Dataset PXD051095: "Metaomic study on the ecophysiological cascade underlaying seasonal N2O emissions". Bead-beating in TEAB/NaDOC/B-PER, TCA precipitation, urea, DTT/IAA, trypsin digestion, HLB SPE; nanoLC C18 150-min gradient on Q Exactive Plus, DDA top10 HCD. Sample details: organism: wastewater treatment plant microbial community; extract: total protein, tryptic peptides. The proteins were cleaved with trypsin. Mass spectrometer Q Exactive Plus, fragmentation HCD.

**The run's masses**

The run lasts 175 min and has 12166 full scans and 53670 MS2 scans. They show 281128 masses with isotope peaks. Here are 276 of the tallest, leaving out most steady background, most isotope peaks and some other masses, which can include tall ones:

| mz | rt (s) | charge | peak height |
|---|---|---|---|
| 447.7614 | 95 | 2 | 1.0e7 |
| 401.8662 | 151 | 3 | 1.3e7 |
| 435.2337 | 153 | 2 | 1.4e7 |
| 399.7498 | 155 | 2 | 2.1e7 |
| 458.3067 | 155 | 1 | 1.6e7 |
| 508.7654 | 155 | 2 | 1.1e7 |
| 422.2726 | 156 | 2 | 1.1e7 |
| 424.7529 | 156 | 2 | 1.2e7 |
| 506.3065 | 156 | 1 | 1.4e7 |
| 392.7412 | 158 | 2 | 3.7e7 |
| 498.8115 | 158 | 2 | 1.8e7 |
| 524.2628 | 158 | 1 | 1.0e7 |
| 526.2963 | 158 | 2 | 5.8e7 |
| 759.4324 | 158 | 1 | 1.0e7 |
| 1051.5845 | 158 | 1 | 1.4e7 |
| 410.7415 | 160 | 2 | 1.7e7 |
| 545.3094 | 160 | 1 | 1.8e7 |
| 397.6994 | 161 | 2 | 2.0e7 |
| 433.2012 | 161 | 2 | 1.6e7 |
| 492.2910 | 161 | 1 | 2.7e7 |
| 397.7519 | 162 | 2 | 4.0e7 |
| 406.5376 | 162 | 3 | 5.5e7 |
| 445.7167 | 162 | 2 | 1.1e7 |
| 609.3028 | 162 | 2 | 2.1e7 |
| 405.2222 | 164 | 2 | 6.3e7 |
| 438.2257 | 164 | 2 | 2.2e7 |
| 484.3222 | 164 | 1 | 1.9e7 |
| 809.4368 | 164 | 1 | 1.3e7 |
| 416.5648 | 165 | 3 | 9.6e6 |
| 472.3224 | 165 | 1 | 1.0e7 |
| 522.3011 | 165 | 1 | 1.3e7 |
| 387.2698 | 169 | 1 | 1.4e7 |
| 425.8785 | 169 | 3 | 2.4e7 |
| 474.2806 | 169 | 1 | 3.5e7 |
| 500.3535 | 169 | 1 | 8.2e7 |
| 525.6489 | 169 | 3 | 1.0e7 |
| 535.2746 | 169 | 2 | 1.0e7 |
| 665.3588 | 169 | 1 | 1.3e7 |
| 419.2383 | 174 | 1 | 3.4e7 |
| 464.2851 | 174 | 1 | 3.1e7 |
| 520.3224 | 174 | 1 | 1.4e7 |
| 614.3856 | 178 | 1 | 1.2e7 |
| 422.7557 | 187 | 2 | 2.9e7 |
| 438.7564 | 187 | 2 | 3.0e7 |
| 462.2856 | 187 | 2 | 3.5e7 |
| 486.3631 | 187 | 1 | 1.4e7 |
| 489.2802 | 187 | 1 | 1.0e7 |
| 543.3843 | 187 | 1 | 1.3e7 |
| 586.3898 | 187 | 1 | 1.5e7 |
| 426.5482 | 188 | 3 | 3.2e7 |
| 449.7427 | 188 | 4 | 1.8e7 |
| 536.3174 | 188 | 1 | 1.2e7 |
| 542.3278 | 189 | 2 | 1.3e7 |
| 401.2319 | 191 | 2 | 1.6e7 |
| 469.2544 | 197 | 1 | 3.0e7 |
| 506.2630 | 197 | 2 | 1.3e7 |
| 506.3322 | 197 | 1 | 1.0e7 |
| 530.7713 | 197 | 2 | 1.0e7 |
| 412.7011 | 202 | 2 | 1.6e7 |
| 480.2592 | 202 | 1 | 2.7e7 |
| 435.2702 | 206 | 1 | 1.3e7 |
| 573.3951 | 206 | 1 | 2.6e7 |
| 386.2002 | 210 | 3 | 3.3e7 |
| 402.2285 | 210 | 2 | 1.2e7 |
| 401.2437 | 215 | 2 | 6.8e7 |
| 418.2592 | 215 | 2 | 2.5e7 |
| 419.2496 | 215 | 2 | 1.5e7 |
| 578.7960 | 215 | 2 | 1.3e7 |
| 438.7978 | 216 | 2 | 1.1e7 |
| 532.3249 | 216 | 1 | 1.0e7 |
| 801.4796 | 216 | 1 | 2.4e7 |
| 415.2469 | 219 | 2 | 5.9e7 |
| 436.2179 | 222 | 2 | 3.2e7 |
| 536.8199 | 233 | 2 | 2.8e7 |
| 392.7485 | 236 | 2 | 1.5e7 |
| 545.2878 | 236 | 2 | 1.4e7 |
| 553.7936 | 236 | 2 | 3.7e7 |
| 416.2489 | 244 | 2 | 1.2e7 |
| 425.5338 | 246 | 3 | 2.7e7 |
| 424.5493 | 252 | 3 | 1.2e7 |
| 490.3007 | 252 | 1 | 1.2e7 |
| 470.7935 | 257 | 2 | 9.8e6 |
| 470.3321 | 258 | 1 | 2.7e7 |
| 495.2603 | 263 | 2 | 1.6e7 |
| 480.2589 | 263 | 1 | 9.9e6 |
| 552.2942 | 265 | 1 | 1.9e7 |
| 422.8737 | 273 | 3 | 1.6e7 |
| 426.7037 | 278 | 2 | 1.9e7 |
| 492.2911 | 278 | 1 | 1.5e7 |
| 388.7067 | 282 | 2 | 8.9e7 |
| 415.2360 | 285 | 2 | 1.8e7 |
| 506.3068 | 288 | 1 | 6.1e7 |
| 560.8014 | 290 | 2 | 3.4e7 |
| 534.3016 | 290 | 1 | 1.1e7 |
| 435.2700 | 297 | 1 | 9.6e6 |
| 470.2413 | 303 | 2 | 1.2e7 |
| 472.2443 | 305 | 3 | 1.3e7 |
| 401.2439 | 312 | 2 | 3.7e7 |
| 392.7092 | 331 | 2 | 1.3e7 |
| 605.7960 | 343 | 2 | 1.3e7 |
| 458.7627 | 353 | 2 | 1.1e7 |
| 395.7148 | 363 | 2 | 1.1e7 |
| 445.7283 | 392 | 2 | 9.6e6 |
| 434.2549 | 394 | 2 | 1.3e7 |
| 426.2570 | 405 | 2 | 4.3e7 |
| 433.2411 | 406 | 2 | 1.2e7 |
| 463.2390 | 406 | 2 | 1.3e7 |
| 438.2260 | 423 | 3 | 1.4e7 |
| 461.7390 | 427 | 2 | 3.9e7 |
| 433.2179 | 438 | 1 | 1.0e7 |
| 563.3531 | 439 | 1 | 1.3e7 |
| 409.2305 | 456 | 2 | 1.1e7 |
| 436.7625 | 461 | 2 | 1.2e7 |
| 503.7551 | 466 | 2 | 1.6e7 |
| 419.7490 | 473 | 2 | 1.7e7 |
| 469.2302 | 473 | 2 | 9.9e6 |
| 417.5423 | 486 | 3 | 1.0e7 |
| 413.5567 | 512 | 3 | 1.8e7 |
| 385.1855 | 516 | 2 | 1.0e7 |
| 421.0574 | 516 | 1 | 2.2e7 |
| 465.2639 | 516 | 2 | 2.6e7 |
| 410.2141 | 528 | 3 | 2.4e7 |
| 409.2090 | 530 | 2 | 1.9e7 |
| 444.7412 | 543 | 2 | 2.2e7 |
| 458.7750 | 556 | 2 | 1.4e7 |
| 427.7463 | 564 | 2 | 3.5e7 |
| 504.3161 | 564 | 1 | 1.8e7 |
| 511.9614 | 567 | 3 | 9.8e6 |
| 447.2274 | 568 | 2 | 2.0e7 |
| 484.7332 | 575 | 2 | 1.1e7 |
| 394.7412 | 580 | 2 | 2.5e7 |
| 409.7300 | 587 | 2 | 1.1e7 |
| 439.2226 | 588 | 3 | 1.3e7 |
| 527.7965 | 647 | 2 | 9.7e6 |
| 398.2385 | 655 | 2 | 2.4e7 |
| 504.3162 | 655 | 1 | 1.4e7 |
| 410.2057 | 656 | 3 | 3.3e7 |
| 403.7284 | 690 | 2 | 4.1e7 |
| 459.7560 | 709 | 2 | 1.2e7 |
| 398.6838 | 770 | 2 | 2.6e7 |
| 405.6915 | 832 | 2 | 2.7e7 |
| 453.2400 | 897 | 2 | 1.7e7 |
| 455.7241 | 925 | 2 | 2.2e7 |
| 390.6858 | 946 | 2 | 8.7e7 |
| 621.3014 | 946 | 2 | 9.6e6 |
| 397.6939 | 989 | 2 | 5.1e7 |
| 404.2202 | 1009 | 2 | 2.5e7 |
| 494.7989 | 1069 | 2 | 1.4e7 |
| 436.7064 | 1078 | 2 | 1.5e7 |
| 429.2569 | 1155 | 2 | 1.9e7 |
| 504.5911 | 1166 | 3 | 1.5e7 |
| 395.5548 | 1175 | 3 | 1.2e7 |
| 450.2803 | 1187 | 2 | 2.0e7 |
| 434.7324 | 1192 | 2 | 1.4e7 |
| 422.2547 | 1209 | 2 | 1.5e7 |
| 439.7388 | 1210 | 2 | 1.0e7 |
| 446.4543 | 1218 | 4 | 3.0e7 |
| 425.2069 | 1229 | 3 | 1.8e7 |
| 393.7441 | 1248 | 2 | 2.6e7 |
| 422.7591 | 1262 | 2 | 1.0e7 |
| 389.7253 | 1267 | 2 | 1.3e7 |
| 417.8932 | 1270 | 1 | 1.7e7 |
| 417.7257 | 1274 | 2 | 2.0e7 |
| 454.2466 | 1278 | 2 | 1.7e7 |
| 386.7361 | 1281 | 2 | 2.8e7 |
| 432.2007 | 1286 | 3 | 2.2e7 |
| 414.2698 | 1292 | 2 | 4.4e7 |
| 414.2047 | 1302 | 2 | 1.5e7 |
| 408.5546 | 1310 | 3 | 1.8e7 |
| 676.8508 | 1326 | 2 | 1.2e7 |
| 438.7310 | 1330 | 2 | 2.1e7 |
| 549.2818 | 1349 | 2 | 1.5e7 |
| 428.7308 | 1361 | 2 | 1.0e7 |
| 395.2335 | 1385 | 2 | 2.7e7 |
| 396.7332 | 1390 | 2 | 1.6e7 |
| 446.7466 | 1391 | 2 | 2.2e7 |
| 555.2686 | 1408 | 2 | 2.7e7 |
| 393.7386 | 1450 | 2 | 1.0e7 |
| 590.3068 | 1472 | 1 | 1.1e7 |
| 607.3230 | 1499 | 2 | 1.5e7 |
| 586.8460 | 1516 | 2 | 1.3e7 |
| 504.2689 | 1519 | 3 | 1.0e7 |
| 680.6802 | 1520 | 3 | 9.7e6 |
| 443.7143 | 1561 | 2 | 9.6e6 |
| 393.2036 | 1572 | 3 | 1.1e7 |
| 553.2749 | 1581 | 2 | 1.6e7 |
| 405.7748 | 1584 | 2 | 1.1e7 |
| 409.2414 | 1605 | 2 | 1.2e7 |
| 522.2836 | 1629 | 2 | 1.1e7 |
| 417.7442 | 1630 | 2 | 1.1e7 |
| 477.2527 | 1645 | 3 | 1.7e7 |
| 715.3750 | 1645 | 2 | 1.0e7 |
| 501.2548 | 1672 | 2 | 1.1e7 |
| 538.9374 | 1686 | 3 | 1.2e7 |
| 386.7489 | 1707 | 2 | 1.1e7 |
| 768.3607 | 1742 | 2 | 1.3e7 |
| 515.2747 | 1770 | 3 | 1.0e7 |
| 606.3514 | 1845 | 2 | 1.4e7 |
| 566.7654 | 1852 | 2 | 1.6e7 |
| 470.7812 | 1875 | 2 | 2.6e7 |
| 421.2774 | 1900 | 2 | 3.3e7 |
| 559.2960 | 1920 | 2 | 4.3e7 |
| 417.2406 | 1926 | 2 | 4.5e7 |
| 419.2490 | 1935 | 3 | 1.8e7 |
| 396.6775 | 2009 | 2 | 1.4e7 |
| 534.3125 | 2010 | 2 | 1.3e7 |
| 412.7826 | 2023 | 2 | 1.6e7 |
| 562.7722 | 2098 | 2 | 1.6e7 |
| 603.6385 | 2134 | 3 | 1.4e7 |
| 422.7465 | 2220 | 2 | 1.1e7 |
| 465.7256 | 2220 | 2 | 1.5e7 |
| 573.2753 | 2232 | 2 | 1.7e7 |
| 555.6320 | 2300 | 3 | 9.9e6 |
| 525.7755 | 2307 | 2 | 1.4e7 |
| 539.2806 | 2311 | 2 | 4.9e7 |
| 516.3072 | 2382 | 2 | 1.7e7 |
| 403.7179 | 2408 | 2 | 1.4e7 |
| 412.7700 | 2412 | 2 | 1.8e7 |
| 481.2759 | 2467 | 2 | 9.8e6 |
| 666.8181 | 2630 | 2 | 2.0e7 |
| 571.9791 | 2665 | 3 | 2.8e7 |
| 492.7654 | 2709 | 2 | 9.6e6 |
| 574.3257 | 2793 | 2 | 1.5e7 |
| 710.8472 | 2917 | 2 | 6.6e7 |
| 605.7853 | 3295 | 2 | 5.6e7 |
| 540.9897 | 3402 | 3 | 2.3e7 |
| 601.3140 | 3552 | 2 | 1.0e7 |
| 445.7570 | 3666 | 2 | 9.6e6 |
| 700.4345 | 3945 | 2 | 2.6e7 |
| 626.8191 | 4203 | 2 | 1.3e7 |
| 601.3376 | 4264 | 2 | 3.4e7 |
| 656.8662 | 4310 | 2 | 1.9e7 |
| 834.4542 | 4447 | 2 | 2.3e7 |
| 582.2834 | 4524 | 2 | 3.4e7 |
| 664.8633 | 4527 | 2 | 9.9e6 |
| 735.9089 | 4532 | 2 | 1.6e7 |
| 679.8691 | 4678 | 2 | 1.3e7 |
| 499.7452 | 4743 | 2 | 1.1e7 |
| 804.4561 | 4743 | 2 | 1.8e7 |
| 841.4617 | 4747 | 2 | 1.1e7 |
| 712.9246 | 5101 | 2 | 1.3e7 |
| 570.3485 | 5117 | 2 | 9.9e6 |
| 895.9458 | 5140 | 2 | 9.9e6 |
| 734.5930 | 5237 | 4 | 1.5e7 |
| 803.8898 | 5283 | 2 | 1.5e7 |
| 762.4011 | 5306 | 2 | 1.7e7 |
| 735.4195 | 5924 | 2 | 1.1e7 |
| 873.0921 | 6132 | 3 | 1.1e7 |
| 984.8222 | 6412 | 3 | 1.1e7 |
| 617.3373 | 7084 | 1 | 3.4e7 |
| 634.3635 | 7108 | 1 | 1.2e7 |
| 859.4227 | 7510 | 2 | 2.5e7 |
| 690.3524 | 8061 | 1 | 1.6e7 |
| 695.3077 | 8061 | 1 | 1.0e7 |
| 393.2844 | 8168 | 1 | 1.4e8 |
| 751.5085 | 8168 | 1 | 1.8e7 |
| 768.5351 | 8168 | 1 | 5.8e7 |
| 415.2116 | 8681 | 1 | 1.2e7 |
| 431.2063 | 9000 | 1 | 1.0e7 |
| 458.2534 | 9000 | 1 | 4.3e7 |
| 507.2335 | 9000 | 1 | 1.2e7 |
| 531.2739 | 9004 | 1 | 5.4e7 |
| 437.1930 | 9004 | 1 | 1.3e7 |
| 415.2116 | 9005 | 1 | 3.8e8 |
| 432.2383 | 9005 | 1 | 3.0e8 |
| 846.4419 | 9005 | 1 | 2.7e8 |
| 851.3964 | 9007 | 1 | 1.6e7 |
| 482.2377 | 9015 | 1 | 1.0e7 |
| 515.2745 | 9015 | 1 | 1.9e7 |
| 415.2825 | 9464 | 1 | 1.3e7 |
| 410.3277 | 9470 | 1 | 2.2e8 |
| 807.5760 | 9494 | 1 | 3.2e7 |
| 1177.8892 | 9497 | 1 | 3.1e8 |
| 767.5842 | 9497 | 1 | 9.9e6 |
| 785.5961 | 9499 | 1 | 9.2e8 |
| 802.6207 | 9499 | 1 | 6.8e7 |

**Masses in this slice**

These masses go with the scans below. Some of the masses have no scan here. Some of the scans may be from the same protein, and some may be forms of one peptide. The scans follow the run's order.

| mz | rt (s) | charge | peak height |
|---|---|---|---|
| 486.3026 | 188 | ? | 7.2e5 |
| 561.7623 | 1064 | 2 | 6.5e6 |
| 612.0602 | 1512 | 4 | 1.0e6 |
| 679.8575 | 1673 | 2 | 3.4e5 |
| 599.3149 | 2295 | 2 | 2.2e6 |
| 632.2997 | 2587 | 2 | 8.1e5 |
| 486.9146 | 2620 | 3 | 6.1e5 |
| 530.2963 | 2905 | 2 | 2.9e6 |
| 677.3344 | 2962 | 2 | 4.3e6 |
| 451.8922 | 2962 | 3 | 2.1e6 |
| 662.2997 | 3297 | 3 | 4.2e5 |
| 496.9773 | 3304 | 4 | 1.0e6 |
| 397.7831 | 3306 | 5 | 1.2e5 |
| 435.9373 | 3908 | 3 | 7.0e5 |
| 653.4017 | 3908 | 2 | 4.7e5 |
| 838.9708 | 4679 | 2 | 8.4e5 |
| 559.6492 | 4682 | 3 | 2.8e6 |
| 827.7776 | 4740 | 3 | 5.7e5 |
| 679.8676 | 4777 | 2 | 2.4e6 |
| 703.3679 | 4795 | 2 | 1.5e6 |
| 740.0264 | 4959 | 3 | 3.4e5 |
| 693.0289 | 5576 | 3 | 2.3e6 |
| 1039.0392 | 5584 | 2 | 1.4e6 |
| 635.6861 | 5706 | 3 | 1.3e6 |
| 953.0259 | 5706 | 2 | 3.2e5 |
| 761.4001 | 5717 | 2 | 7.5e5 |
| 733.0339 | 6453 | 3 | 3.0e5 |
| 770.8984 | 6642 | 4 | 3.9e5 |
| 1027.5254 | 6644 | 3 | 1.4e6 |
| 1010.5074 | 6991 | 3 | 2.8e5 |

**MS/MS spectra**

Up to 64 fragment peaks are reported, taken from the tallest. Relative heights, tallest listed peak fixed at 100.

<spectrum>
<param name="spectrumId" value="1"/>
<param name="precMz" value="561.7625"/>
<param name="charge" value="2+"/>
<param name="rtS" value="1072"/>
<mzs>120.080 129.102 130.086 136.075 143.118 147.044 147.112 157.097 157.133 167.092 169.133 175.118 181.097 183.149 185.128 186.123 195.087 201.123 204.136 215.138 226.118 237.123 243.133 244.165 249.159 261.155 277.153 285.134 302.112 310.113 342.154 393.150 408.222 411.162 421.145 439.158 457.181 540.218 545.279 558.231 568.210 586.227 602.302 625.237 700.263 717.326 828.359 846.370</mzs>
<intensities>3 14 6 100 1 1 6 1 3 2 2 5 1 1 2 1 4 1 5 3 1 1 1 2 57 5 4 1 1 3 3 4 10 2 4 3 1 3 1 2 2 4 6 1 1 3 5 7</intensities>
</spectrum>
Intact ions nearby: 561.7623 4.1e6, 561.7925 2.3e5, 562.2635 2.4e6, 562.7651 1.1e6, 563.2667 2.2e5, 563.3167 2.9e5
Ranked matches:
- YIEDGHFGGK - 0.99
Matched peaks:
120.080  immonium F
129.102  y(1)-H2O
130.086  y(1)-NH3
136.075  immonium Y
147.112  y(1)
167.092  int GH-CO
186.123  y(2)-H2O
195.087  int GH
204.136  y(2)
215.138  int IE-CO
243.133  int IE
249.159  a(2)
261.155  y(3)
277.153  b(2)
285.134  int HF
310.113  int DGH
342.154  int GHF
408.222  y(4)
439.158  int EDGH
457.181  int DGHF
545.279  y(5)
602.302  y(6)
717.326  y(7)
828.359  y(8)-H2O
846.370  y(8)

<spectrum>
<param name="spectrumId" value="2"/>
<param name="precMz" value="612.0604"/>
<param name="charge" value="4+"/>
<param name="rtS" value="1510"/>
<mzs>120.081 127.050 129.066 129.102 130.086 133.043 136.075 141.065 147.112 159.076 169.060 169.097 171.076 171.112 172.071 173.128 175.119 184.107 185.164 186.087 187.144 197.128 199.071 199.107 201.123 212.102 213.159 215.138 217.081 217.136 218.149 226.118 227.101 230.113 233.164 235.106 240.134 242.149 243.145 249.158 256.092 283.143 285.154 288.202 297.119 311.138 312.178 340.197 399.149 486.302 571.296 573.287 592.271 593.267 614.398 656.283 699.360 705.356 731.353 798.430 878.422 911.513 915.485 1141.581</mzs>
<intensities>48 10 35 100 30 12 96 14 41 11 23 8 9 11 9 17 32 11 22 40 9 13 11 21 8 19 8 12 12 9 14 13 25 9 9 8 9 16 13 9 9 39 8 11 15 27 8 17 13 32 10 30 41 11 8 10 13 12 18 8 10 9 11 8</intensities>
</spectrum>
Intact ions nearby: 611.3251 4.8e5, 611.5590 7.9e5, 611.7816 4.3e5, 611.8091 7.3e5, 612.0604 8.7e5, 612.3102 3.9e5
Ranked matches:
- KNEGYLQGQIGNPEGDEKPNKK with an M+2 precursor - 0.85
- other - 0.15
Matched peaks:
129.102  y(1)-H2O
130.086  y(1)-NH3
136.075  immonium Y
147.112  y(1)
226.118  b(2)-NH3
243.145  b(2)
285.154  int IGN
340.197  int KPN
399.149  int PEGD
486.302  y(4)
571.296  y(10)++
592.271  b(5)
614.398  y(5)
656.283  int PEGDEK
705.356  b(6)
915.485  y(8)
1141.581  y(10)

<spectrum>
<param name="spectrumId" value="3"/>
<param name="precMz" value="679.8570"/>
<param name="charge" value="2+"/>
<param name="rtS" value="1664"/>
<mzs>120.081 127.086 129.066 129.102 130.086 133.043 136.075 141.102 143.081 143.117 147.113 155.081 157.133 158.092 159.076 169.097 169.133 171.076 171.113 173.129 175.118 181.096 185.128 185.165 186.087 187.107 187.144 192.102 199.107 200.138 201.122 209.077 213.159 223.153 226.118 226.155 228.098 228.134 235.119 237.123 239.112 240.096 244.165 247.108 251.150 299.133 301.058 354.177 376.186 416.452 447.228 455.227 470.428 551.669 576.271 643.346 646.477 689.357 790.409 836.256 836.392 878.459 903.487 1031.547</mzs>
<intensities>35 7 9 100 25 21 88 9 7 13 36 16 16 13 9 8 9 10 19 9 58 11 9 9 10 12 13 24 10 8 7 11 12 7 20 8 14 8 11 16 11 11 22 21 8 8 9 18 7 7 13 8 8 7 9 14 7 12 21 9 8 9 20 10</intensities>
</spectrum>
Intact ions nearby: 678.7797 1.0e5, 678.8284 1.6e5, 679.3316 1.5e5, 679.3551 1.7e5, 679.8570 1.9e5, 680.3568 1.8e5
Ranked matches:
- TPQQITLEGSQR with an M+1 precursor - 0.99
Matched peaks:
158.092  y(1)-NH3
171.113  a(2)
175.118  y(1)
181.096  b(2)-H2O
199.107  b(2)
354.177  int PQQ
447.228  y(4)
455.227  b(4)
576.271  y(5)
689.357  y(6)
790.409  y(7)
903.487  y(8)
1031.547  y(9)

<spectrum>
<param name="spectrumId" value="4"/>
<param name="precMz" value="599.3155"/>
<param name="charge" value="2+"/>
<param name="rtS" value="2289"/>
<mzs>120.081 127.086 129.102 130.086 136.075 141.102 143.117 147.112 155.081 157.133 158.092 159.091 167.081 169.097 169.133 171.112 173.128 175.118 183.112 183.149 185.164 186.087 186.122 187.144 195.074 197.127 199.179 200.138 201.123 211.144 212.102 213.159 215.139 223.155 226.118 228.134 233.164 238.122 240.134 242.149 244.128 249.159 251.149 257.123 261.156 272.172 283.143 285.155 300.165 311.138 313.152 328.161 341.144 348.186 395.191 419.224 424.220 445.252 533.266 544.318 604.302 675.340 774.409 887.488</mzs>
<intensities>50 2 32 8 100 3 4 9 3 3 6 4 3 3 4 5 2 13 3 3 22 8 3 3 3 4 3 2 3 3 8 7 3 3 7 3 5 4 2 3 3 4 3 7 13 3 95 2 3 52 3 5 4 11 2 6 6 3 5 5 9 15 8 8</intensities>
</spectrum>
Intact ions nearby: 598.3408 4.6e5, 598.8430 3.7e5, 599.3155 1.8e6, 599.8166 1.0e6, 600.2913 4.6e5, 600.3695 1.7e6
Ranked matches:
- YFLVAANASNK - 0.99
Matched peaks:
120.081  immonium F
129.102  y(1)-H2O
130.086  y(1)-NH3
136.075  immonium Y
143.117  int VA-CO
147.112  y(1)
158.092  int AN-CO
171.112  int VA
185.164  int LV-CO
186.087  int AN
213.159  int LV
242.149  int VAA
244.128  y(2)-NH3
257.123  int AAN
261.156  y(2)
283.143  a(2)
311.138  b(2)
328.161  int AANA
348.186  y(3)
419.224  y(4)
424.220  b(3)
533.266  y(5)
604.302  y(6)
675.340  y(7)
774.409  y(8)
887.488  y(9)

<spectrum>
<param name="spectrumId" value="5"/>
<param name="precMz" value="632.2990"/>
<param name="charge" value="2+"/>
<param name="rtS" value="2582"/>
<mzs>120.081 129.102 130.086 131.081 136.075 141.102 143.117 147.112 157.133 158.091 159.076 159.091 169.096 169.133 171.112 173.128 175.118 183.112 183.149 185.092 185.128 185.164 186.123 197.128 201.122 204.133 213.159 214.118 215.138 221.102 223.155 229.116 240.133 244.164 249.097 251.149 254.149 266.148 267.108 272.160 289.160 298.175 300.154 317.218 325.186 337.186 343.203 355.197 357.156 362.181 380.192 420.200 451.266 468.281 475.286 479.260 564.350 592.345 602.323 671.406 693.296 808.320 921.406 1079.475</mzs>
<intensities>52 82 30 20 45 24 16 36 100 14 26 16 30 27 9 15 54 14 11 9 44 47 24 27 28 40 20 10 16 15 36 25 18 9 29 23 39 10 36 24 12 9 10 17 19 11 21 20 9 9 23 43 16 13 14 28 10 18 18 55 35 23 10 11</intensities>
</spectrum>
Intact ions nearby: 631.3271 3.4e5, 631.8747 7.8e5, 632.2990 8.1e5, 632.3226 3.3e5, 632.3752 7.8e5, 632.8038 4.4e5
Ranked matches:
- AISALN[+0.9840]GTDMGGR - 0.99
Matched peaks:
157.133  a(2)
158.091  y(1)-NH3
175.118  y(1)
185.128  b(2)
244.164  a(3)
254.149  b(3)-H2O
272.160  b(3)
289.160  y(3)
300.154  int ALN[+0.9840]
325.186  b(4)-H2O
420.200  y(4)
693.296  y(7)
808.320  y(8)
921.406  y(9)
1079.475  y(11)

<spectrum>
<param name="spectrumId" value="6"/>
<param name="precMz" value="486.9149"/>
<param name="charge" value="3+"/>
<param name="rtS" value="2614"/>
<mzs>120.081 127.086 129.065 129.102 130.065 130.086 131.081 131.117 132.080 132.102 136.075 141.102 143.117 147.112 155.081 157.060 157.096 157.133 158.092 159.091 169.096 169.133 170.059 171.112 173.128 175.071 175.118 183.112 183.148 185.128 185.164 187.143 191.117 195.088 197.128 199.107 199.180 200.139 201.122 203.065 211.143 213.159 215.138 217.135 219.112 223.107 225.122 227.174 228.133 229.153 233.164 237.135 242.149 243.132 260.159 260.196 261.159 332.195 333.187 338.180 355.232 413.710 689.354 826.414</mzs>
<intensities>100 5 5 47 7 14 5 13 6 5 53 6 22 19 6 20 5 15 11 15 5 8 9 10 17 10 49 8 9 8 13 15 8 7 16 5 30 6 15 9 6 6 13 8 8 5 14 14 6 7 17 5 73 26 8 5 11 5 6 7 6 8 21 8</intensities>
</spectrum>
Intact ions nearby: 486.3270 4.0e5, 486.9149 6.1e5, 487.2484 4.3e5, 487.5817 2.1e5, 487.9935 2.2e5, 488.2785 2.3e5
Ranked matches:
- SDLFAVHGAVESAR - 0.60
- other - 0.40
Matched peaks:
120.081  immonium F
158.092  y(1)-NH3
175.071  a(2)
175.118  y(1)
203.065  b(2)
223.107  y(4)-NH3++
228.133  int GAV
332.195  int LFA
333.187  y(3)
413.710  y(8)++
689.354  y(7)
826.414  y(8)

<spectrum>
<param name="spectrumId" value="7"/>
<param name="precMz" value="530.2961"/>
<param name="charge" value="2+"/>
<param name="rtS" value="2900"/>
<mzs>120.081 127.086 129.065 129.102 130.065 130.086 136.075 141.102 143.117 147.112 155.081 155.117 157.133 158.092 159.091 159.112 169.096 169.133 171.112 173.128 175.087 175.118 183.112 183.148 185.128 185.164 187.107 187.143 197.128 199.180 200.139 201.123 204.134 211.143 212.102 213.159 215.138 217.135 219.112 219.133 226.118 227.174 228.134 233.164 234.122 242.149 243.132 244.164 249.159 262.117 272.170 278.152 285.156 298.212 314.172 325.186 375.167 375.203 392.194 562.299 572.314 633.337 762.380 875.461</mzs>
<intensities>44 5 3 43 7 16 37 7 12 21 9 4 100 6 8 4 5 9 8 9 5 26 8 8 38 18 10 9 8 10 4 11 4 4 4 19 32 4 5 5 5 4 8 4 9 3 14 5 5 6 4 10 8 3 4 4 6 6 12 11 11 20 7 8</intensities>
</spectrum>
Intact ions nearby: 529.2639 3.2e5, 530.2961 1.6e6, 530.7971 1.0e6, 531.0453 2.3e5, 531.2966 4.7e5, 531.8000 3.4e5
Ranked matches:
- AILEAGLNMK - 0.50
- AIIEAGLNMK - 0.50
I/L variants: identical fragment masses.
Matched peaks for the leading candidate:
129.102  y(1)-H2O
130.086  y(1)-NH3
147.112  y(1)
157.133  a(2)
185.128  b(2)
242.149  int AGL
278.152  y(2)
285.156  int GLN
298.212  b(3)
314.172  int LEA
375.167  y(3)-NH3
392.194  y(3)
562.299  y(5)
633.337  y(6)
762.380  y(7)
875.461  y(8)

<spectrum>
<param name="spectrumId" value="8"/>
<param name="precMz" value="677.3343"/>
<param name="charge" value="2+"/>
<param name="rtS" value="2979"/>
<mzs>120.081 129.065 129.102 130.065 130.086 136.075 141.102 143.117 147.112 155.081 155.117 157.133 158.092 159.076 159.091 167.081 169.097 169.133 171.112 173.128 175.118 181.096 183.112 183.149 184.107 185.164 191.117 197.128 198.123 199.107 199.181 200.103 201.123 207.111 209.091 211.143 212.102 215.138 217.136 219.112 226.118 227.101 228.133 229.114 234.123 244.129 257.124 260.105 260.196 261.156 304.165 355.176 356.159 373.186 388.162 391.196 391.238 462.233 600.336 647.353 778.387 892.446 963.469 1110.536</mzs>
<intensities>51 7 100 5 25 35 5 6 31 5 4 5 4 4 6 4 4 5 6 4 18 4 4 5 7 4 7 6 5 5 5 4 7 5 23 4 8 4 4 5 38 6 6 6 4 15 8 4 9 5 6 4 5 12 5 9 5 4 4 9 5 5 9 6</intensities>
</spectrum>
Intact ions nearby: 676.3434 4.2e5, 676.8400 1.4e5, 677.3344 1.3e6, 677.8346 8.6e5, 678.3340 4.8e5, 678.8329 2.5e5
Ranked matches:
- DKFANMGAQMLK - 0.99
Matched peaks:
120.081  immonium F
129.102  y(1)-H2O
130.086  y(1)-NH3
147.112  y(1)
226.118  b(2)-H2O
227.101  b(2)-NH3
244.129  b(2)
257.124  int GAQ
260.105  int MGA
260.196  y(2)
373.186  b(3)-H2O
388.162  int MGAQ
391.196  b(3)
391.238  y(3)
462.233  b(4)
647.353  y(6)
778.387  y(7)
892.446  y(8)
963.469  y(9)
1110.536  y(10)

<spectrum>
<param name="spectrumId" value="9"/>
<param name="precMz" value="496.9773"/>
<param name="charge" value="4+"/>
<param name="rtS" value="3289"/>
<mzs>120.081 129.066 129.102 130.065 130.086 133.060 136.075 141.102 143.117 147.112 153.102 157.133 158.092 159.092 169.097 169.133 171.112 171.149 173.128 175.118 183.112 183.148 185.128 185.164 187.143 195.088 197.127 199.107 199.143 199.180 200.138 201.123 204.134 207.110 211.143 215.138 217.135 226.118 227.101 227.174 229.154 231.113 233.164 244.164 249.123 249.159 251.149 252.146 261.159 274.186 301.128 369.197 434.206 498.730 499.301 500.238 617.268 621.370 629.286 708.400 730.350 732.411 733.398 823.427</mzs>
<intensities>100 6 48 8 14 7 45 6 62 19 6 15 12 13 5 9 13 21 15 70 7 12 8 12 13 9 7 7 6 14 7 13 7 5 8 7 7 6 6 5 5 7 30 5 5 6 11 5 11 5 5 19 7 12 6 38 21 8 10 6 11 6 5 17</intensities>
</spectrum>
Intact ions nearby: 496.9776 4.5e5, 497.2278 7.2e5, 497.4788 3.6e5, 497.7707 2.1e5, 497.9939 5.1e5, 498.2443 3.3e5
Ranked matches:
- MRVDDLHEFNPMMGHR - 0.99
Matched peaks:
120.081  immonium F
158.092  y(1)-NH3
175.118  y(1)
369.197  y(3)
434.206  b(7)++
498.730  b(8)++
500.238  y(4)
617.268  b(5)
629.286  b(10)++
730.350  b(6)

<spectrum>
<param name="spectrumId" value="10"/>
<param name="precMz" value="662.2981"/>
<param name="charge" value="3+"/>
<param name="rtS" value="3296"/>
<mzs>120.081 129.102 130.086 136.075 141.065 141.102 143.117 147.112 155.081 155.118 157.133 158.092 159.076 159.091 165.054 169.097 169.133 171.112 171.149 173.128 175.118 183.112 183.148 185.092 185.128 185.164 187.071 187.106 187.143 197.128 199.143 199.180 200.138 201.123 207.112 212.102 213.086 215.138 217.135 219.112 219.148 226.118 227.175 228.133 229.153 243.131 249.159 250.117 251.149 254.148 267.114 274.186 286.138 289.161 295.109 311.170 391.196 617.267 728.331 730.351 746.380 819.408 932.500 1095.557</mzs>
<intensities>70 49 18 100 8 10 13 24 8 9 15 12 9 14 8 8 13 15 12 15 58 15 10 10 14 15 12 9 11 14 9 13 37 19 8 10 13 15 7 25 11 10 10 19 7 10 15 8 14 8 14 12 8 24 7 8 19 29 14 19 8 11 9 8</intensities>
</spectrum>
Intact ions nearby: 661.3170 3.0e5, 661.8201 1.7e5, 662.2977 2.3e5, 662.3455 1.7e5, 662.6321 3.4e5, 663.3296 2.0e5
The same neutral mass as scan 9, at another charge and at about the same time. The peaks in common include scan 9's b(5), b(6) and y(1).
Ranked matches:
- MRVDDLHEFNPMMGHR - 0.85
- other - 0.15
Matched peaks:
120.081  immonium F
158.092  y(1)-NH3
175.118  y(1)
617.267  b(5)
728.331  y(6)
730.351  b(6)

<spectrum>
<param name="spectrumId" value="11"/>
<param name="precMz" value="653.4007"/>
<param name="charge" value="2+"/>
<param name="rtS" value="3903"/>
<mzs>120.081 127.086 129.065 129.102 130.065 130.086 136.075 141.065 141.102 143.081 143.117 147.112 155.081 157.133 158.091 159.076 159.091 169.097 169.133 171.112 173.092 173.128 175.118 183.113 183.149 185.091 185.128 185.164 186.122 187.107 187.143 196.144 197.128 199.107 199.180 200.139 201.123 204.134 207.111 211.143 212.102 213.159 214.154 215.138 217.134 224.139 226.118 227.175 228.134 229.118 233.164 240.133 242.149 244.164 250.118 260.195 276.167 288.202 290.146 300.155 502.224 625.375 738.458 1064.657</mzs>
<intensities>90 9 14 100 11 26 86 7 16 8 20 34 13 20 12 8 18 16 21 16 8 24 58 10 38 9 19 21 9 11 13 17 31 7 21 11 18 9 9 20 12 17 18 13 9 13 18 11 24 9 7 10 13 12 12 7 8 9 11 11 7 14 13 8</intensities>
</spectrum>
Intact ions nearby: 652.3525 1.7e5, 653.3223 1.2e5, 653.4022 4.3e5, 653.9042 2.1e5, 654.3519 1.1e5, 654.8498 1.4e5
Ranked matches:
- QLLNVLHVITR - 0.90
Matched peaks:
158.091  y(1)-NH3
175.118  y(1)
214.154  a(2)
224.139  b(2)-H2O
242.149  b(2)
276.167  y(2)
625.375  y(5)
738.458  y(6)
1064.657  y(9)

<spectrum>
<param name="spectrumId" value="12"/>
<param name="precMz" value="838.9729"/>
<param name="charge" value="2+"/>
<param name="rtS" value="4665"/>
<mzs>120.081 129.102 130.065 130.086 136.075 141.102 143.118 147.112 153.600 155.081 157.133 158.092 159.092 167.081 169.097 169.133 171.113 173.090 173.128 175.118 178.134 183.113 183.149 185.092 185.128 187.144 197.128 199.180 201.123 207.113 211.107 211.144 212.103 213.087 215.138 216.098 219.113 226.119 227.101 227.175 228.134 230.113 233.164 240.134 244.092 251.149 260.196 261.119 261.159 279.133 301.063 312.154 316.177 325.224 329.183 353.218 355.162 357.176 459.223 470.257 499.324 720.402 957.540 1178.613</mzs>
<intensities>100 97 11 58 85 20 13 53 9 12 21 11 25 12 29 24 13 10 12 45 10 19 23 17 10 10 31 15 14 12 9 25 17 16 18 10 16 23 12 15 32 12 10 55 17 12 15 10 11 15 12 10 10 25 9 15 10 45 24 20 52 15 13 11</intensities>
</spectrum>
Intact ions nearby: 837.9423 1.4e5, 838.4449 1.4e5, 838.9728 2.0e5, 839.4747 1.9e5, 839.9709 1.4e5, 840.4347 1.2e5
Ranked matches:
- LNELLHPVFDPAAIK - 0.99
Matched peaks:
120.081  immonium F
129.102  y(1)-H2O
130.086  y(1)-NH3
147.112  y(1)
211.107  b(2)-NH3
228.134  b(2)
240.134  int PAA
260.196  y(2)
329.183  a(3)
353.218  int PAAI
355.162  int DPAA
357.176  b(3)
459.223  int PVFD
470.257  b(4)
499.324  y(5)
720.402  b(6)
957.540  y(9)
1178.613  b(10)

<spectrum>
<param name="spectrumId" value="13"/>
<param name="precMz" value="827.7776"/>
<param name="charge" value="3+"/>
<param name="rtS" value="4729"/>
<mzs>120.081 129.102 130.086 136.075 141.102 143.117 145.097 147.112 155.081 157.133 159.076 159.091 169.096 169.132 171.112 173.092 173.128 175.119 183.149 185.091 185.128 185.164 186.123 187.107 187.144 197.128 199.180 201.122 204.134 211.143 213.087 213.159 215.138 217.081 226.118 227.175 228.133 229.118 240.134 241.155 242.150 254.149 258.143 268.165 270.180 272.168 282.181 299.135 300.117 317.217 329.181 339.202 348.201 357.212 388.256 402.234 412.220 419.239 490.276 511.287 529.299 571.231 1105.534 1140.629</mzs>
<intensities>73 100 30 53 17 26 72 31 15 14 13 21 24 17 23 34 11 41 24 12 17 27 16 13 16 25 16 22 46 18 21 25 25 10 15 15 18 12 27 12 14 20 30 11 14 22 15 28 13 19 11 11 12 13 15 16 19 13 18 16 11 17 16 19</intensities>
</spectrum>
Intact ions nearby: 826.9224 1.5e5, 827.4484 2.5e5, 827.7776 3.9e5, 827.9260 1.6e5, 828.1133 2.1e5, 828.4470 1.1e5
Ranked matches:
- TASGIVIPDSAAEKPDQGEILAIGK with an M+1 precursor - 0.90
Matched peaks:
129.102  y(1)-H2O
130.086  y(1)-NH3
145.097  a(2)
147.112  y(1)
155.081  b(2)-H2O
173.092  b(2)
186.123  y(2)-H2O
187.107  y(2)-NH3
204.134  y(2)
240.134  int SGI-H2O
242.150  int AIG
258.143  int SGI
270.180  int GIV
299.135  b(4)-H2O
300.117  int PDS
317.217  y(3)
329.181  int AEK
357.212  int SGIV
388.256  y(4)
412.220  b(5)-H2O
511.287  b(6)-H2O
529.299  b(6)
571.231  int PDSAAE
1140.629  y(11)

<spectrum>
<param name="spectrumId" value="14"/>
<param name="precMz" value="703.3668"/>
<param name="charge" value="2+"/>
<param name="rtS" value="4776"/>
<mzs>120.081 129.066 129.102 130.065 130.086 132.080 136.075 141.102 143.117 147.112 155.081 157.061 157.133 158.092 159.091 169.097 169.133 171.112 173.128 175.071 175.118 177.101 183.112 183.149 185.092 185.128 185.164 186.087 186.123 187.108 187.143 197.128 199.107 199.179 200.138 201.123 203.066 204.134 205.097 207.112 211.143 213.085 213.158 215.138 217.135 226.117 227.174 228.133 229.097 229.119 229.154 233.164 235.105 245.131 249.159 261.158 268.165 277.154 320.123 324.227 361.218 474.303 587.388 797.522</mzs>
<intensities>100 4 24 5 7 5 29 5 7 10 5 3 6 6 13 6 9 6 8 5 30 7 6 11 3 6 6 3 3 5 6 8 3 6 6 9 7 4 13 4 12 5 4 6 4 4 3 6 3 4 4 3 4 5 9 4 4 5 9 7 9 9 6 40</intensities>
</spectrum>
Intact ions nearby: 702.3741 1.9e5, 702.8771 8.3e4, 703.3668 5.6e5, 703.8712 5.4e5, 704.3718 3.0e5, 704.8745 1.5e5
Ranked matches:
- FGDSSDPLLLSVR - 0.99
Matched peaks:
120.081  immonium F
158.092  y(1)-NH3
175.118  y(1)
177.101  a(2)
205.097  b(2)
320.123  b(3)
324.227  int PLL
361.218  y(3)
474.303  y(4)
587.388  y(5)
797.522  y(7)

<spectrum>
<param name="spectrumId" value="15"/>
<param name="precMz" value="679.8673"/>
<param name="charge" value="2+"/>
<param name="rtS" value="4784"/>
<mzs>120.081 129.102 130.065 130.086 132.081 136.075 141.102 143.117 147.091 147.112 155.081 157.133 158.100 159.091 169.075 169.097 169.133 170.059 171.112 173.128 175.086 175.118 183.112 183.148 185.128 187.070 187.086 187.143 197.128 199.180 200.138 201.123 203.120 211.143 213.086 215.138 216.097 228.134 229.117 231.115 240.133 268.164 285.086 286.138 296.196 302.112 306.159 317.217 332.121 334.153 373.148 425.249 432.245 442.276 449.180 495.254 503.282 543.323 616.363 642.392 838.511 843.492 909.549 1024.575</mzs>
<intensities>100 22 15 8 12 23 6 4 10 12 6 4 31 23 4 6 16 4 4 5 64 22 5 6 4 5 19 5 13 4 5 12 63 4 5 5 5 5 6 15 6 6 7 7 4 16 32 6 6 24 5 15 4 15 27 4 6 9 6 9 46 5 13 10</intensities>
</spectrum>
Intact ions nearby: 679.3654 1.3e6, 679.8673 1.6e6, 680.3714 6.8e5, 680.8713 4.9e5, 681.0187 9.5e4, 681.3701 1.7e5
Ranked matches:
- MVEGVNLLADAVK - 0.45
- MVEGVNILADAVK - 0.45
I/L variants: identical fragment masses.
Matched peaks for the leading candidate:
129.102  y(1)-H2O
130.086  y(1)-NH3
147.112  y(1)
203.120  a(2)
231.115  b(2)
317.217  y(3)
432.245  y(4)
503.282  y(5)
616.363  y(6)
843.492  y(8)

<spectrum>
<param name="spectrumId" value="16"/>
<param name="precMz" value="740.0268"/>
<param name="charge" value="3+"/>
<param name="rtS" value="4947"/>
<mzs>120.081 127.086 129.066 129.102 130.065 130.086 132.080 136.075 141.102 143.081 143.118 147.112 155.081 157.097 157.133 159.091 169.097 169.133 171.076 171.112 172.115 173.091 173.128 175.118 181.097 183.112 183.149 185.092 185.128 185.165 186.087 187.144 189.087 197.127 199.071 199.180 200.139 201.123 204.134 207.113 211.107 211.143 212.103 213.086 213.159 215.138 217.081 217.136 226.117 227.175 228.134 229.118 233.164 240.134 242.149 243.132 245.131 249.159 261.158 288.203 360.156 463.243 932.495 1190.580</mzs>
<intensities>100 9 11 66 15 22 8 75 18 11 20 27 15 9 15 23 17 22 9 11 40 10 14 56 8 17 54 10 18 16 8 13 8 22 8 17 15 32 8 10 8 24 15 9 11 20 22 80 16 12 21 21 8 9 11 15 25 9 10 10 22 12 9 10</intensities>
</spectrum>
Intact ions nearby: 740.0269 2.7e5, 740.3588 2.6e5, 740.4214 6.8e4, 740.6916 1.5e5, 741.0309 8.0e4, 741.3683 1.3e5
Ranked matches:
- MLDLSEEPIEENIEIC[+57.0215]KR - 0.60
- other - 0.40
Matched peaks:
175.118  y(1)
217.136  a(2)
245.131  b(2)
360.156  b(3)
463.243  y(3)
932.495  y(7)
1190.580  y(9)

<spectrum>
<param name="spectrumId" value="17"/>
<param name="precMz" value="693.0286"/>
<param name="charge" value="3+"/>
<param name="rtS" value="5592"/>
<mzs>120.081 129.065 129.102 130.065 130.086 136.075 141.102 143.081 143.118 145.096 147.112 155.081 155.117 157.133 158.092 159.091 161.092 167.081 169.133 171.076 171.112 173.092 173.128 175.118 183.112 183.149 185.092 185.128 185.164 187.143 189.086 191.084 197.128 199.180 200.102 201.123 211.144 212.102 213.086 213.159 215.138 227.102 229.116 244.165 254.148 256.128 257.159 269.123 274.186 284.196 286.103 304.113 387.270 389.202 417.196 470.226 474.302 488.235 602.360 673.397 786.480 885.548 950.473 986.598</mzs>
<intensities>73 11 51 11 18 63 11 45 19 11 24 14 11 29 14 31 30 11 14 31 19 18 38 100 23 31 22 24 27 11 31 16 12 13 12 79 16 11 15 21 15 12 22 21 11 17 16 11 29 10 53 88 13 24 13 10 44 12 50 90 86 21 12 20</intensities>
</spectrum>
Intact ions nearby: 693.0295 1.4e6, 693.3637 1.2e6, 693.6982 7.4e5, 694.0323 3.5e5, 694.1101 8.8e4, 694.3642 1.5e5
Ranked matches:
- TSDIAGDGTTTATVLAQSIVR - 0.99
Matched peaks:
129.065  int AG
145.096  int TA-CO
155.081  int TA-H2O
157.133  int IA-CO
158.092  y(1)-NH3
161.092  a(2)
171.076  b(2)-H2O
173.092  int TA
173.128  int TV-CO
175.118  y(1)
183.112  int TV-H2O
185.128  int IA
185.164  int VL-CO
189.086  b(2)
200.102  int AQ
201.123  int TV
213.159  int VL
229.116  int DI
257.159  y(2)-NH3
274.186  y(2)
284.196  int VLA
286.103  b(3)-H2O
304.113  b(3)
387.270  y(3)
389.202  a(4)
417.196  b(4)
470.226  b(5)-H2O
474.302  y(4)
488.235  b(5)
602.360  y(5)
673.397  y(6)
786.480  y(7)
885.548  y(8)
986.598  y(9)

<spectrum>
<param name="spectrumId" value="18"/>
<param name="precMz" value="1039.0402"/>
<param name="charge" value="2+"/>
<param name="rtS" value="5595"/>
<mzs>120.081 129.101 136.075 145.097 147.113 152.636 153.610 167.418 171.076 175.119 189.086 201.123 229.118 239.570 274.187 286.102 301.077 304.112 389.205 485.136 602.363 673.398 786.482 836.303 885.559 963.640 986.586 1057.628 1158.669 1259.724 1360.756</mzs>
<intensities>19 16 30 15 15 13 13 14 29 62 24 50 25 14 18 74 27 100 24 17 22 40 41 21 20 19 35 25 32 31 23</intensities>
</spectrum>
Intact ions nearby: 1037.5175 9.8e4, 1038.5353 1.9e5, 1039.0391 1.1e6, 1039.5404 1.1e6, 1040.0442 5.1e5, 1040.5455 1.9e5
The same neutral mass as scan 17, in a different charge state and at about the same time. Recurring here: that scan's b(3), y(1), y(2), y(5), y(6), y(7), y(8) and y(9).
Ranked matches:
- TSDIAGDGTTTATVLAQSIVR - 0.99
Matched peaks:
171.076  b(2)-H2O
175.119  y(1)
189.086  b(2)
201.123  int TV
229.118  int DI
274.187  y(2)
286.102  b(3)-H2O
304.112  b(3)
602.363  y(5)
673.398  y(6)
786.482  y(7)
885.559  y(8)
986.586  y(9)
1057.628  y(10)
1158.669  y(11)
1259.724  y(12)
1360.756  y(13)

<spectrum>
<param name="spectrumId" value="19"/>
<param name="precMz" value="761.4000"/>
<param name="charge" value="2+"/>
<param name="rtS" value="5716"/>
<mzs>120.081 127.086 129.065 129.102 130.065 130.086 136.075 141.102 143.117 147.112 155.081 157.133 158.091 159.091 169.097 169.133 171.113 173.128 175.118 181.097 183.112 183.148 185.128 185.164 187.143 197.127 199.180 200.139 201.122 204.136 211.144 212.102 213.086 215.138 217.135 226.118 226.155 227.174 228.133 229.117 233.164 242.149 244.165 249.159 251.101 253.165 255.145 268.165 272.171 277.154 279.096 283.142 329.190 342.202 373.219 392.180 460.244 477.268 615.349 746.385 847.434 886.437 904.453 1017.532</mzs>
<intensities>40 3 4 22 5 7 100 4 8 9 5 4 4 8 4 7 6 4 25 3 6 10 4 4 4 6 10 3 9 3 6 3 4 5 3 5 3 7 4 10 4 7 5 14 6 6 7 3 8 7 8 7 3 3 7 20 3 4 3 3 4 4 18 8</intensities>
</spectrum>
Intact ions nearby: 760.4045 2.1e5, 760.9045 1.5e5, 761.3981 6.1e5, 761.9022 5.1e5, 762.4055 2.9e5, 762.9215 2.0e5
Ranked matches:
- LDYLLGTMIETPR - 0.99
Matched peaks:
136.075  immonium Y
143.117  int LG-CO
158.091  y(1)-NH3
171.113  int LG
175.118  y(1)
199.180  int LL-CO
201.122  a(2)
227.174  int LL
229.117  b(2)
249.159  int YL-CO
251.101  int DY-CO
255.145  y(2)-NH3
272.171  y(2)
277.154  int YL
279.096  int DY
373.219  y(3)
392.180  b(3)
615.349  y(5)
746.385  y(6)
847.434  y(7)
886.437  y(8)-H2O
904.453  y(8)
1017.532  y(9)

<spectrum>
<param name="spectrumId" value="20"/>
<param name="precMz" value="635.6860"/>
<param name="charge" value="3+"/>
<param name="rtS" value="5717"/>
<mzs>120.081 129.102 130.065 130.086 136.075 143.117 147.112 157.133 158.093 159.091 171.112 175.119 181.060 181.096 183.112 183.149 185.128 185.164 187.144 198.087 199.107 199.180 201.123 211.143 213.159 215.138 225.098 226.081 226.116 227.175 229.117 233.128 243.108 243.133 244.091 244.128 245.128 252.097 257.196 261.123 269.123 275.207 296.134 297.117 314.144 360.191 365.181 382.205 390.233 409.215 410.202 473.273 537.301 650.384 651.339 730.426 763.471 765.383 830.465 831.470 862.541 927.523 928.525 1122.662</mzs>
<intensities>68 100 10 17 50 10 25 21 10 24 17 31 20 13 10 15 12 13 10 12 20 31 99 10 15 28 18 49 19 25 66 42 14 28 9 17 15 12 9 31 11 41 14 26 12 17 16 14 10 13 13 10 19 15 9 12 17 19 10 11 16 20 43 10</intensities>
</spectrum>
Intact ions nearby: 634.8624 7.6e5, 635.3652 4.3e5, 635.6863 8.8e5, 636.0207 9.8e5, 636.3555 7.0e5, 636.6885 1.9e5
Ranked matches:
- QNAILENPYVLIFDKK - 0.99
Matched peaks:
120.081  immonium F
129.102  y(1)-H2O
130.086  y(1)-NH3
136.075  immonium Y
147.112  y(1)
225.098  b(2)-H2O
226.081  b(2)-NH3
243.108  b(2)
257.196  y(2)-H2O
275.207  y(2)
296.134  b(3)-H2O
297.117  b(3)-NH3
314.144  b(3)
360.191  int PYV
390.233  y(3)
409.215  b(4)-H2O
410.202  b(4)-NH3
473.273  int PYVL
537.301  y(4)
650.384  y(5)
651.339  b(6)-H2O
763.471  y(6)
765.383  b(7)-H2O
862.541  y(7)
1122.662  y(9)

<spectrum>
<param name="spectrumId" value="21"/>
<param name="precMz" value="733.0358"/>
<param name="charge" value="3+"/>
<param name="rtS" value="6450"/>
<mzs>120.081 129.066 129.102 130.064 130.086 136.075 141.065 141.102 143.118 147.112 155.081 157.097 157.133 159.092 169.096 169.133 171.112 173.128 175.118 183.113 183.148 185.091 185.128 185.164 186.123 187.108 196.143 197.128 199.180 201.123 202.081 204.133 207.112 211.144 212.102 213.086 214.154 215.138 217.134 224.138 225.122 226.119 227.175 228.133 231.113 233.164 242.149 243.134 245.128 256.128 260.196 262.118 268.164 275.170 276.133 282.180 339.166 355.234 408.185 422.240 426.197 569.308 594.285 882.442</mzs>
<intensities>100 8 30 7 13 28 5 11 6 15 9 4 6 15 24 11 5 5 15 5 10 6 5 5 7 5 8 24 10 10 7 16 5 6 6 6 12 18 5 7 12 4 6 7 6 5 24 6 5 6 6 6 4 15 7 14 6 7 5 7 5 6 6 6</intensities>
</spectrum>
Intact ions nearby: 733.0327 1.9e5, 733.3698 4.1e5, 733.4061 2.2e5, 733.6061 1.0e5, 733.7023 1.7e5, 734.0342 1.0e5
Ranked matches:
- ELNSPAIIQFSN[+0.9840]GGAQFFAGK - 0.75
- ELNSPAIIQFSNGGAQFFAGK with an M+1 precursor - 0.10
- ELNSPAIIQ[+0.9840]FSNGGAQFFAGK - 0.05
Either deamidation, or the instrument picked a heavier isotope.
Matched peaks for the leading candidate:
120.081  immonium F
129.102  y(1)-H2O
130.086  y(1)-NH3
147.112  y(1)
186.123  y(2)-H2O
187.108  y(2)-NH3
204.133  y(2)
215.138  a(2)
225.122  b(2)-H2O
243.134  b(2)
256.128  int SPA
275.170  y(3)
276.133  int FAG
282.180  int PAI
339.166  b(3)-H2O
355.234  int IIQ
422.240  y(4)
426.197  b(4)-H2O
569.308  y(5)
594.285  b(6)-H2O
882.442  y(9)

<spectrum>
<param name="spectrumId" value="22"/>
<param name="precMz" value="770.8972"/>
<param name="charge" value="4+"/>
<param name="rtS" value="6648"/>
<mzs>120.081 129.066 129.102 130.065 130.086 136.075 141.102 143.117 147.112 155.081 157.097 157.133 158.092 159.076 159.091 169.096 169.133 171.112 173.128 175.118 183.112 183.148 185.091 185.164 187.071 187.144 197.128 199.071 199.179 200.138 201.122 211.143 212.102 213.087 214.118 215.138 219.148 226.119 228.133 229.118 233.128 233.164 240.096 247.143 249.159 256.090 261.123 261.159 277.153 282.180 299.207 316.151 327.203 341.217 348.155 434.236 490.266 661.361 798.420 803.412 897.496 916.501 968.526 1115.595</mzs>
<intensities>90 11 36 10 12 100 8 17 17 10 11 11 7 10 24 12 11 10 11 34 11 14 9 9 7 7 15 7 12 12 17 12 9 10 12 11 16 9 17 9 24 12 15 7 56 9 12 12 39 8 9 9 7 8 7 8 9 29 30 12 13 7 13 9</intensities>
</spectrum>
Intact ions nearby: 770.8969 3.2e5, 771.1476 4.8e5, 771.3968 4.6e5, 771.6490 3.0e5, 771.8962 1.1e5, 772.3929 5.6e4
Ranked matches:
- IYVGGLPYSTTEQQLSDLFAVHGAVTSAR - 0.90
Matched peaks:
120.081  immonium F
129.066  int GA
129.102  int VG-CO
136.075  immonium Y
143.117  int GL-CO
157.097  int VG
158.092  y(1)-NH3
159.076  int SA
171.112  int GL
173.128  int LS-CO
175.118  y(1)
183.112  int LS-H2O
183.148  int LP-CO
201.122  int LS
211.143  int LP
214.118  int VGG
228.133  int GGL
229.118  int DL
233.128  int PY-CO
233.164  int LF-CO
249.159  a(2)
261.123  int PY
261.159  int LF
277.153  b(2)
316.151  int LSD
327.203  int VGGL
348.155  int PYS
434.236  y(4)
490.266  b(5)
661.361  y(7)
798.420  y(8)
897.496  y(9)
968.526  y(10)
1115.595  y(11)

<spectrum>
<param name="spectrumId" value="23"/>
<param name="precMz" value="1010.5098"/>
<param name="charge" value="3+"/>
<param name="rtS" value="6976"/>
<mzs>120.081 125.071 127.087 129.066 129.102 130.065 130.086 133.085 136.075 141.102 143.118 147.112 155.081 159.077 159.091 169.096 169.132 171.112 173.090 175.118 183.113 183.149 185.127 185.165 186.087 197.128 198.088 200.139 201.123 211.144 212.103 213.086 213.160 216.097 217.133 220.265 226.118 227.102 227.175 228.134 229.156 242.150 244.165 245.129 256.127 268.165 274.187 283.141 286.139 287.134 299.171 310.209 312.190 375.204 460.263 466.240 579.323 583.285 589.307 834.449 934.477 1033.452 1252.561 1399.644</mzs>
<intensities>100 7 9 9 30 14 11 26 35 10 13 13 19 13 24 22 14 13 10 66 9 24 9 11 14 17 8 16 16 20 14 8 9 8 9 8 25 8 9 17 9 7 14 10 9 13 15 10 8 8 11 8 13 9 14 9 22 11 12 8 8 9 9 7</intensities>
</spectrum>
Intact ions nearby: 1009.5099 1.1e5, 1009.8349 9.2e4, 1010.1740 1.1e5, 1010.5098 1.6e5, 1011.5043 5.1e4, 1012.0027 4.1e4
Ranked matches:
- SIAHGLPASPGAATGQIVFFADEAEEWVR with an M+3 precursor - 0.90
Matched peaks:
120.081  immonium F
159.091  immonium W
175.118  y(1)
183.113  b(2)-H2O
201.123  b(2)
226.118  int PGA
244.165  a(3)
256.127  int PAS
268.165  int GLP
274.187  y(2)
287.134  int TGQ
299.171  int GQI
460.263  y(3)
466.240  b(5)
579.323  b(6)
589.307  y(4)
834.449  b(9)
1033.452  y(8)

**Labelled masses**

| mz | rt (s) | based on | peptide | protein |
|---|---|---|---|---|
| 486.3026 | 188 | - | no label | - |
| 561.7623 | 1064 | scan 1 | YIEDGHFGGK | hppA |
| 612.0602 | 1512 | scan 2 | KNEGYLQGQIGNPEGDEKPNKK with an M+2 precursor | fbaA |
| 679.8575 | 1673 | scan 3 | TPQQITLEGSQR with an M+1 precursor | Pyruvate, phosphate dikinase (A0A6A7RVL7) |
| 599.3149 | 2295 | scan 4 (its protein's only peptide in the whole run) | YFLVAANASNK | C-type cytochrome (A0ABX1TWZ3) (rests on one peptide) |
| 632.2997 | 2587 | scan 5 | AISALN[+0.9840]GTDMGGR | Putative RNA-binding protein RbpA (D8PIC8) |
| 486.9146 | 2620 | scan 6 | SDLFAVHGAVESAR (uncertain) | Putative RNA-binding protein RbpA (D8PIC8), if the peptide is right |
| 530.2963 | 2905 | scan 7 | AILEAGLNMK (I or L uncertain) | a variant or close relative of Pyruvate, phosphate dikinase (A0A6A7RVL7) |
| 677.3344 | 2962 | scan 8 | DKFANMGAQMLK | groL |
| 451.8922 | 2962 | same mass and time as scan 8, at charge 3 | DKFANMGAQMLK | groL |
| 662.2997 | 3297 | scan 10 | MRVDDLHEFNPMMGHR | Pyruvate, phosphate dikinase (A0A6A7RVL7) |
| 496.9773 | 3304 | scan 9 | MRVDDLHEFNPMMGHR | Pyruvate, phosphate dikinase (A0A6A7RVL7) |
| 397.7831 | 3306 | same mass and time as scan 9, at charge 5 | MRVDDLHEFNPMMGHR | Pyruvate, phosphate dikinase (A0A6A7RVL7) |
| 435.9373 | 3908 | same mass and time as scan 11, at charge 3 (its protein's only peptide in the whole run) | QLLNVLHVITR | Alpha-1,4 glucan phosphorylase (A0A080LVW7) (rests on one peptide) |
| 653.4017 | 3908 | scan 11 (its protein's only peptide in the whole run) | QLLNVLHVITR | Alpha-1,4 glucan phosphorylase (A0A080LVW7) (rests on one peptide) |
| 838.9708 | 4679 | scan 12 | LNELLHPVFDPAAIK | Pyruvate, phosphate dikinase (A0A6A7RVL7) |
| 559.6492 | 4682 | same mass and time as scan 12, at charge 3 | LNELLHPVFDPAAIK | Pyruvate, phosphate dikinase (A0A6A7RVL7) |
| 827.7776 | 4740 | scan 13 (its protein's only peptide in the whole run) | TASGIVIPDSAAEKPDQGEILAIGK with an M+1 precursor | groES (rests on one peptide) |
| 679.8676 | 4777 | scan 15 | MVEGVNLLADAVK (I or L uncertain) | groL |
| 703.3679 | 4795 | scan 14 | FGDSSDPLLLSVR | Pyruvate, phosphate dikinase (A0A6A7RVL7) |
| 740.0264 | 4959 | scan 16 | MLDLSEEPIEENIEIC[+57.0215]KR (uncertain) | fbaA, if the peptide is right |
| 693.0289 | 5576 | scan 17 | TSDIAGDGTTTATVLAQSIVR | a variant or close relative of groL |
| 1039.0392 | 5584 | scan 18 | TSDIAGDGTTTATVLAQSIVR | a variant or close relative of groL |
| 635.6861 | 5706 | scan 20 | QNAILENPYVLIFDKK | groL |
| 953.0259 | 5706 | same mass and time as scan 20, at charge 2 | QNAILENPYVLIFDKK | groL |
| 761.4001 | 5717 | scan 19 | LDYLLGTMIETPR | a variant or close relative of Pyruvate, phosphate dikinase (A0A6A7RVL7) |
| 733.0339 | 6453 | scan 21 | ELNSPAIIQFSN[+0.9840]GGAQFFAGK (uncertain) | fbaA |
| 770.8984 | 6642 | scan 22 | IYVGGLPYSTTEQQLSDLFAVHGAVTSAR | a variant or close relative of Putative RNA-binding protein RbpA (D8PIC8) |
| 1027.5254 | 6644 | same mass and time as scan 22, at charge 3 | IYVGGLPYSTTEQQLSDLFAVHGAVTSAR | a variant or close relative of Putative RNA-binding protein RbpA (D8PIC8) |
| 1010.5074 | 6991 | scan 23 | SIAHGLPASPGAATGQIVFFADEAEEWVR with an M+3 precursor | Pyruvate, phosphate dikinase (A0A6A7RVL7) |

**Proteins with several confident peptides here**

- Scans 2 and 21: 2 peptides of Fructose-bisphosphate aldolase (fbaA, A0A080M472, Candidatus Accumulibacter). These scans cover residues 35-55 and 288-309 of its 342 residues. Scan 16 may belong here too.
- Scans 3, 7, 9, 10, 12, 14, 19 and 23: 7 peptides of Pyruvate, phosphate dikinase (CRU78_13630, A0A6A7RVL7, Candidatus Accumulibacter) or of its close relatives.
- Scans 5 and 22: 2 peptides of Putative RNA-binding protein RbpA (NIDE3327, D8PIC8, Nitrospira defluvii) or of its close relatives. Scan 6 may belong here too.
- Scans 8, 15, 17, 18 and 20: 4 peptides of Chaperonin GroEL (groL, A0ABX1TY80, Candidatus Accumulibacter) or of its close relatives.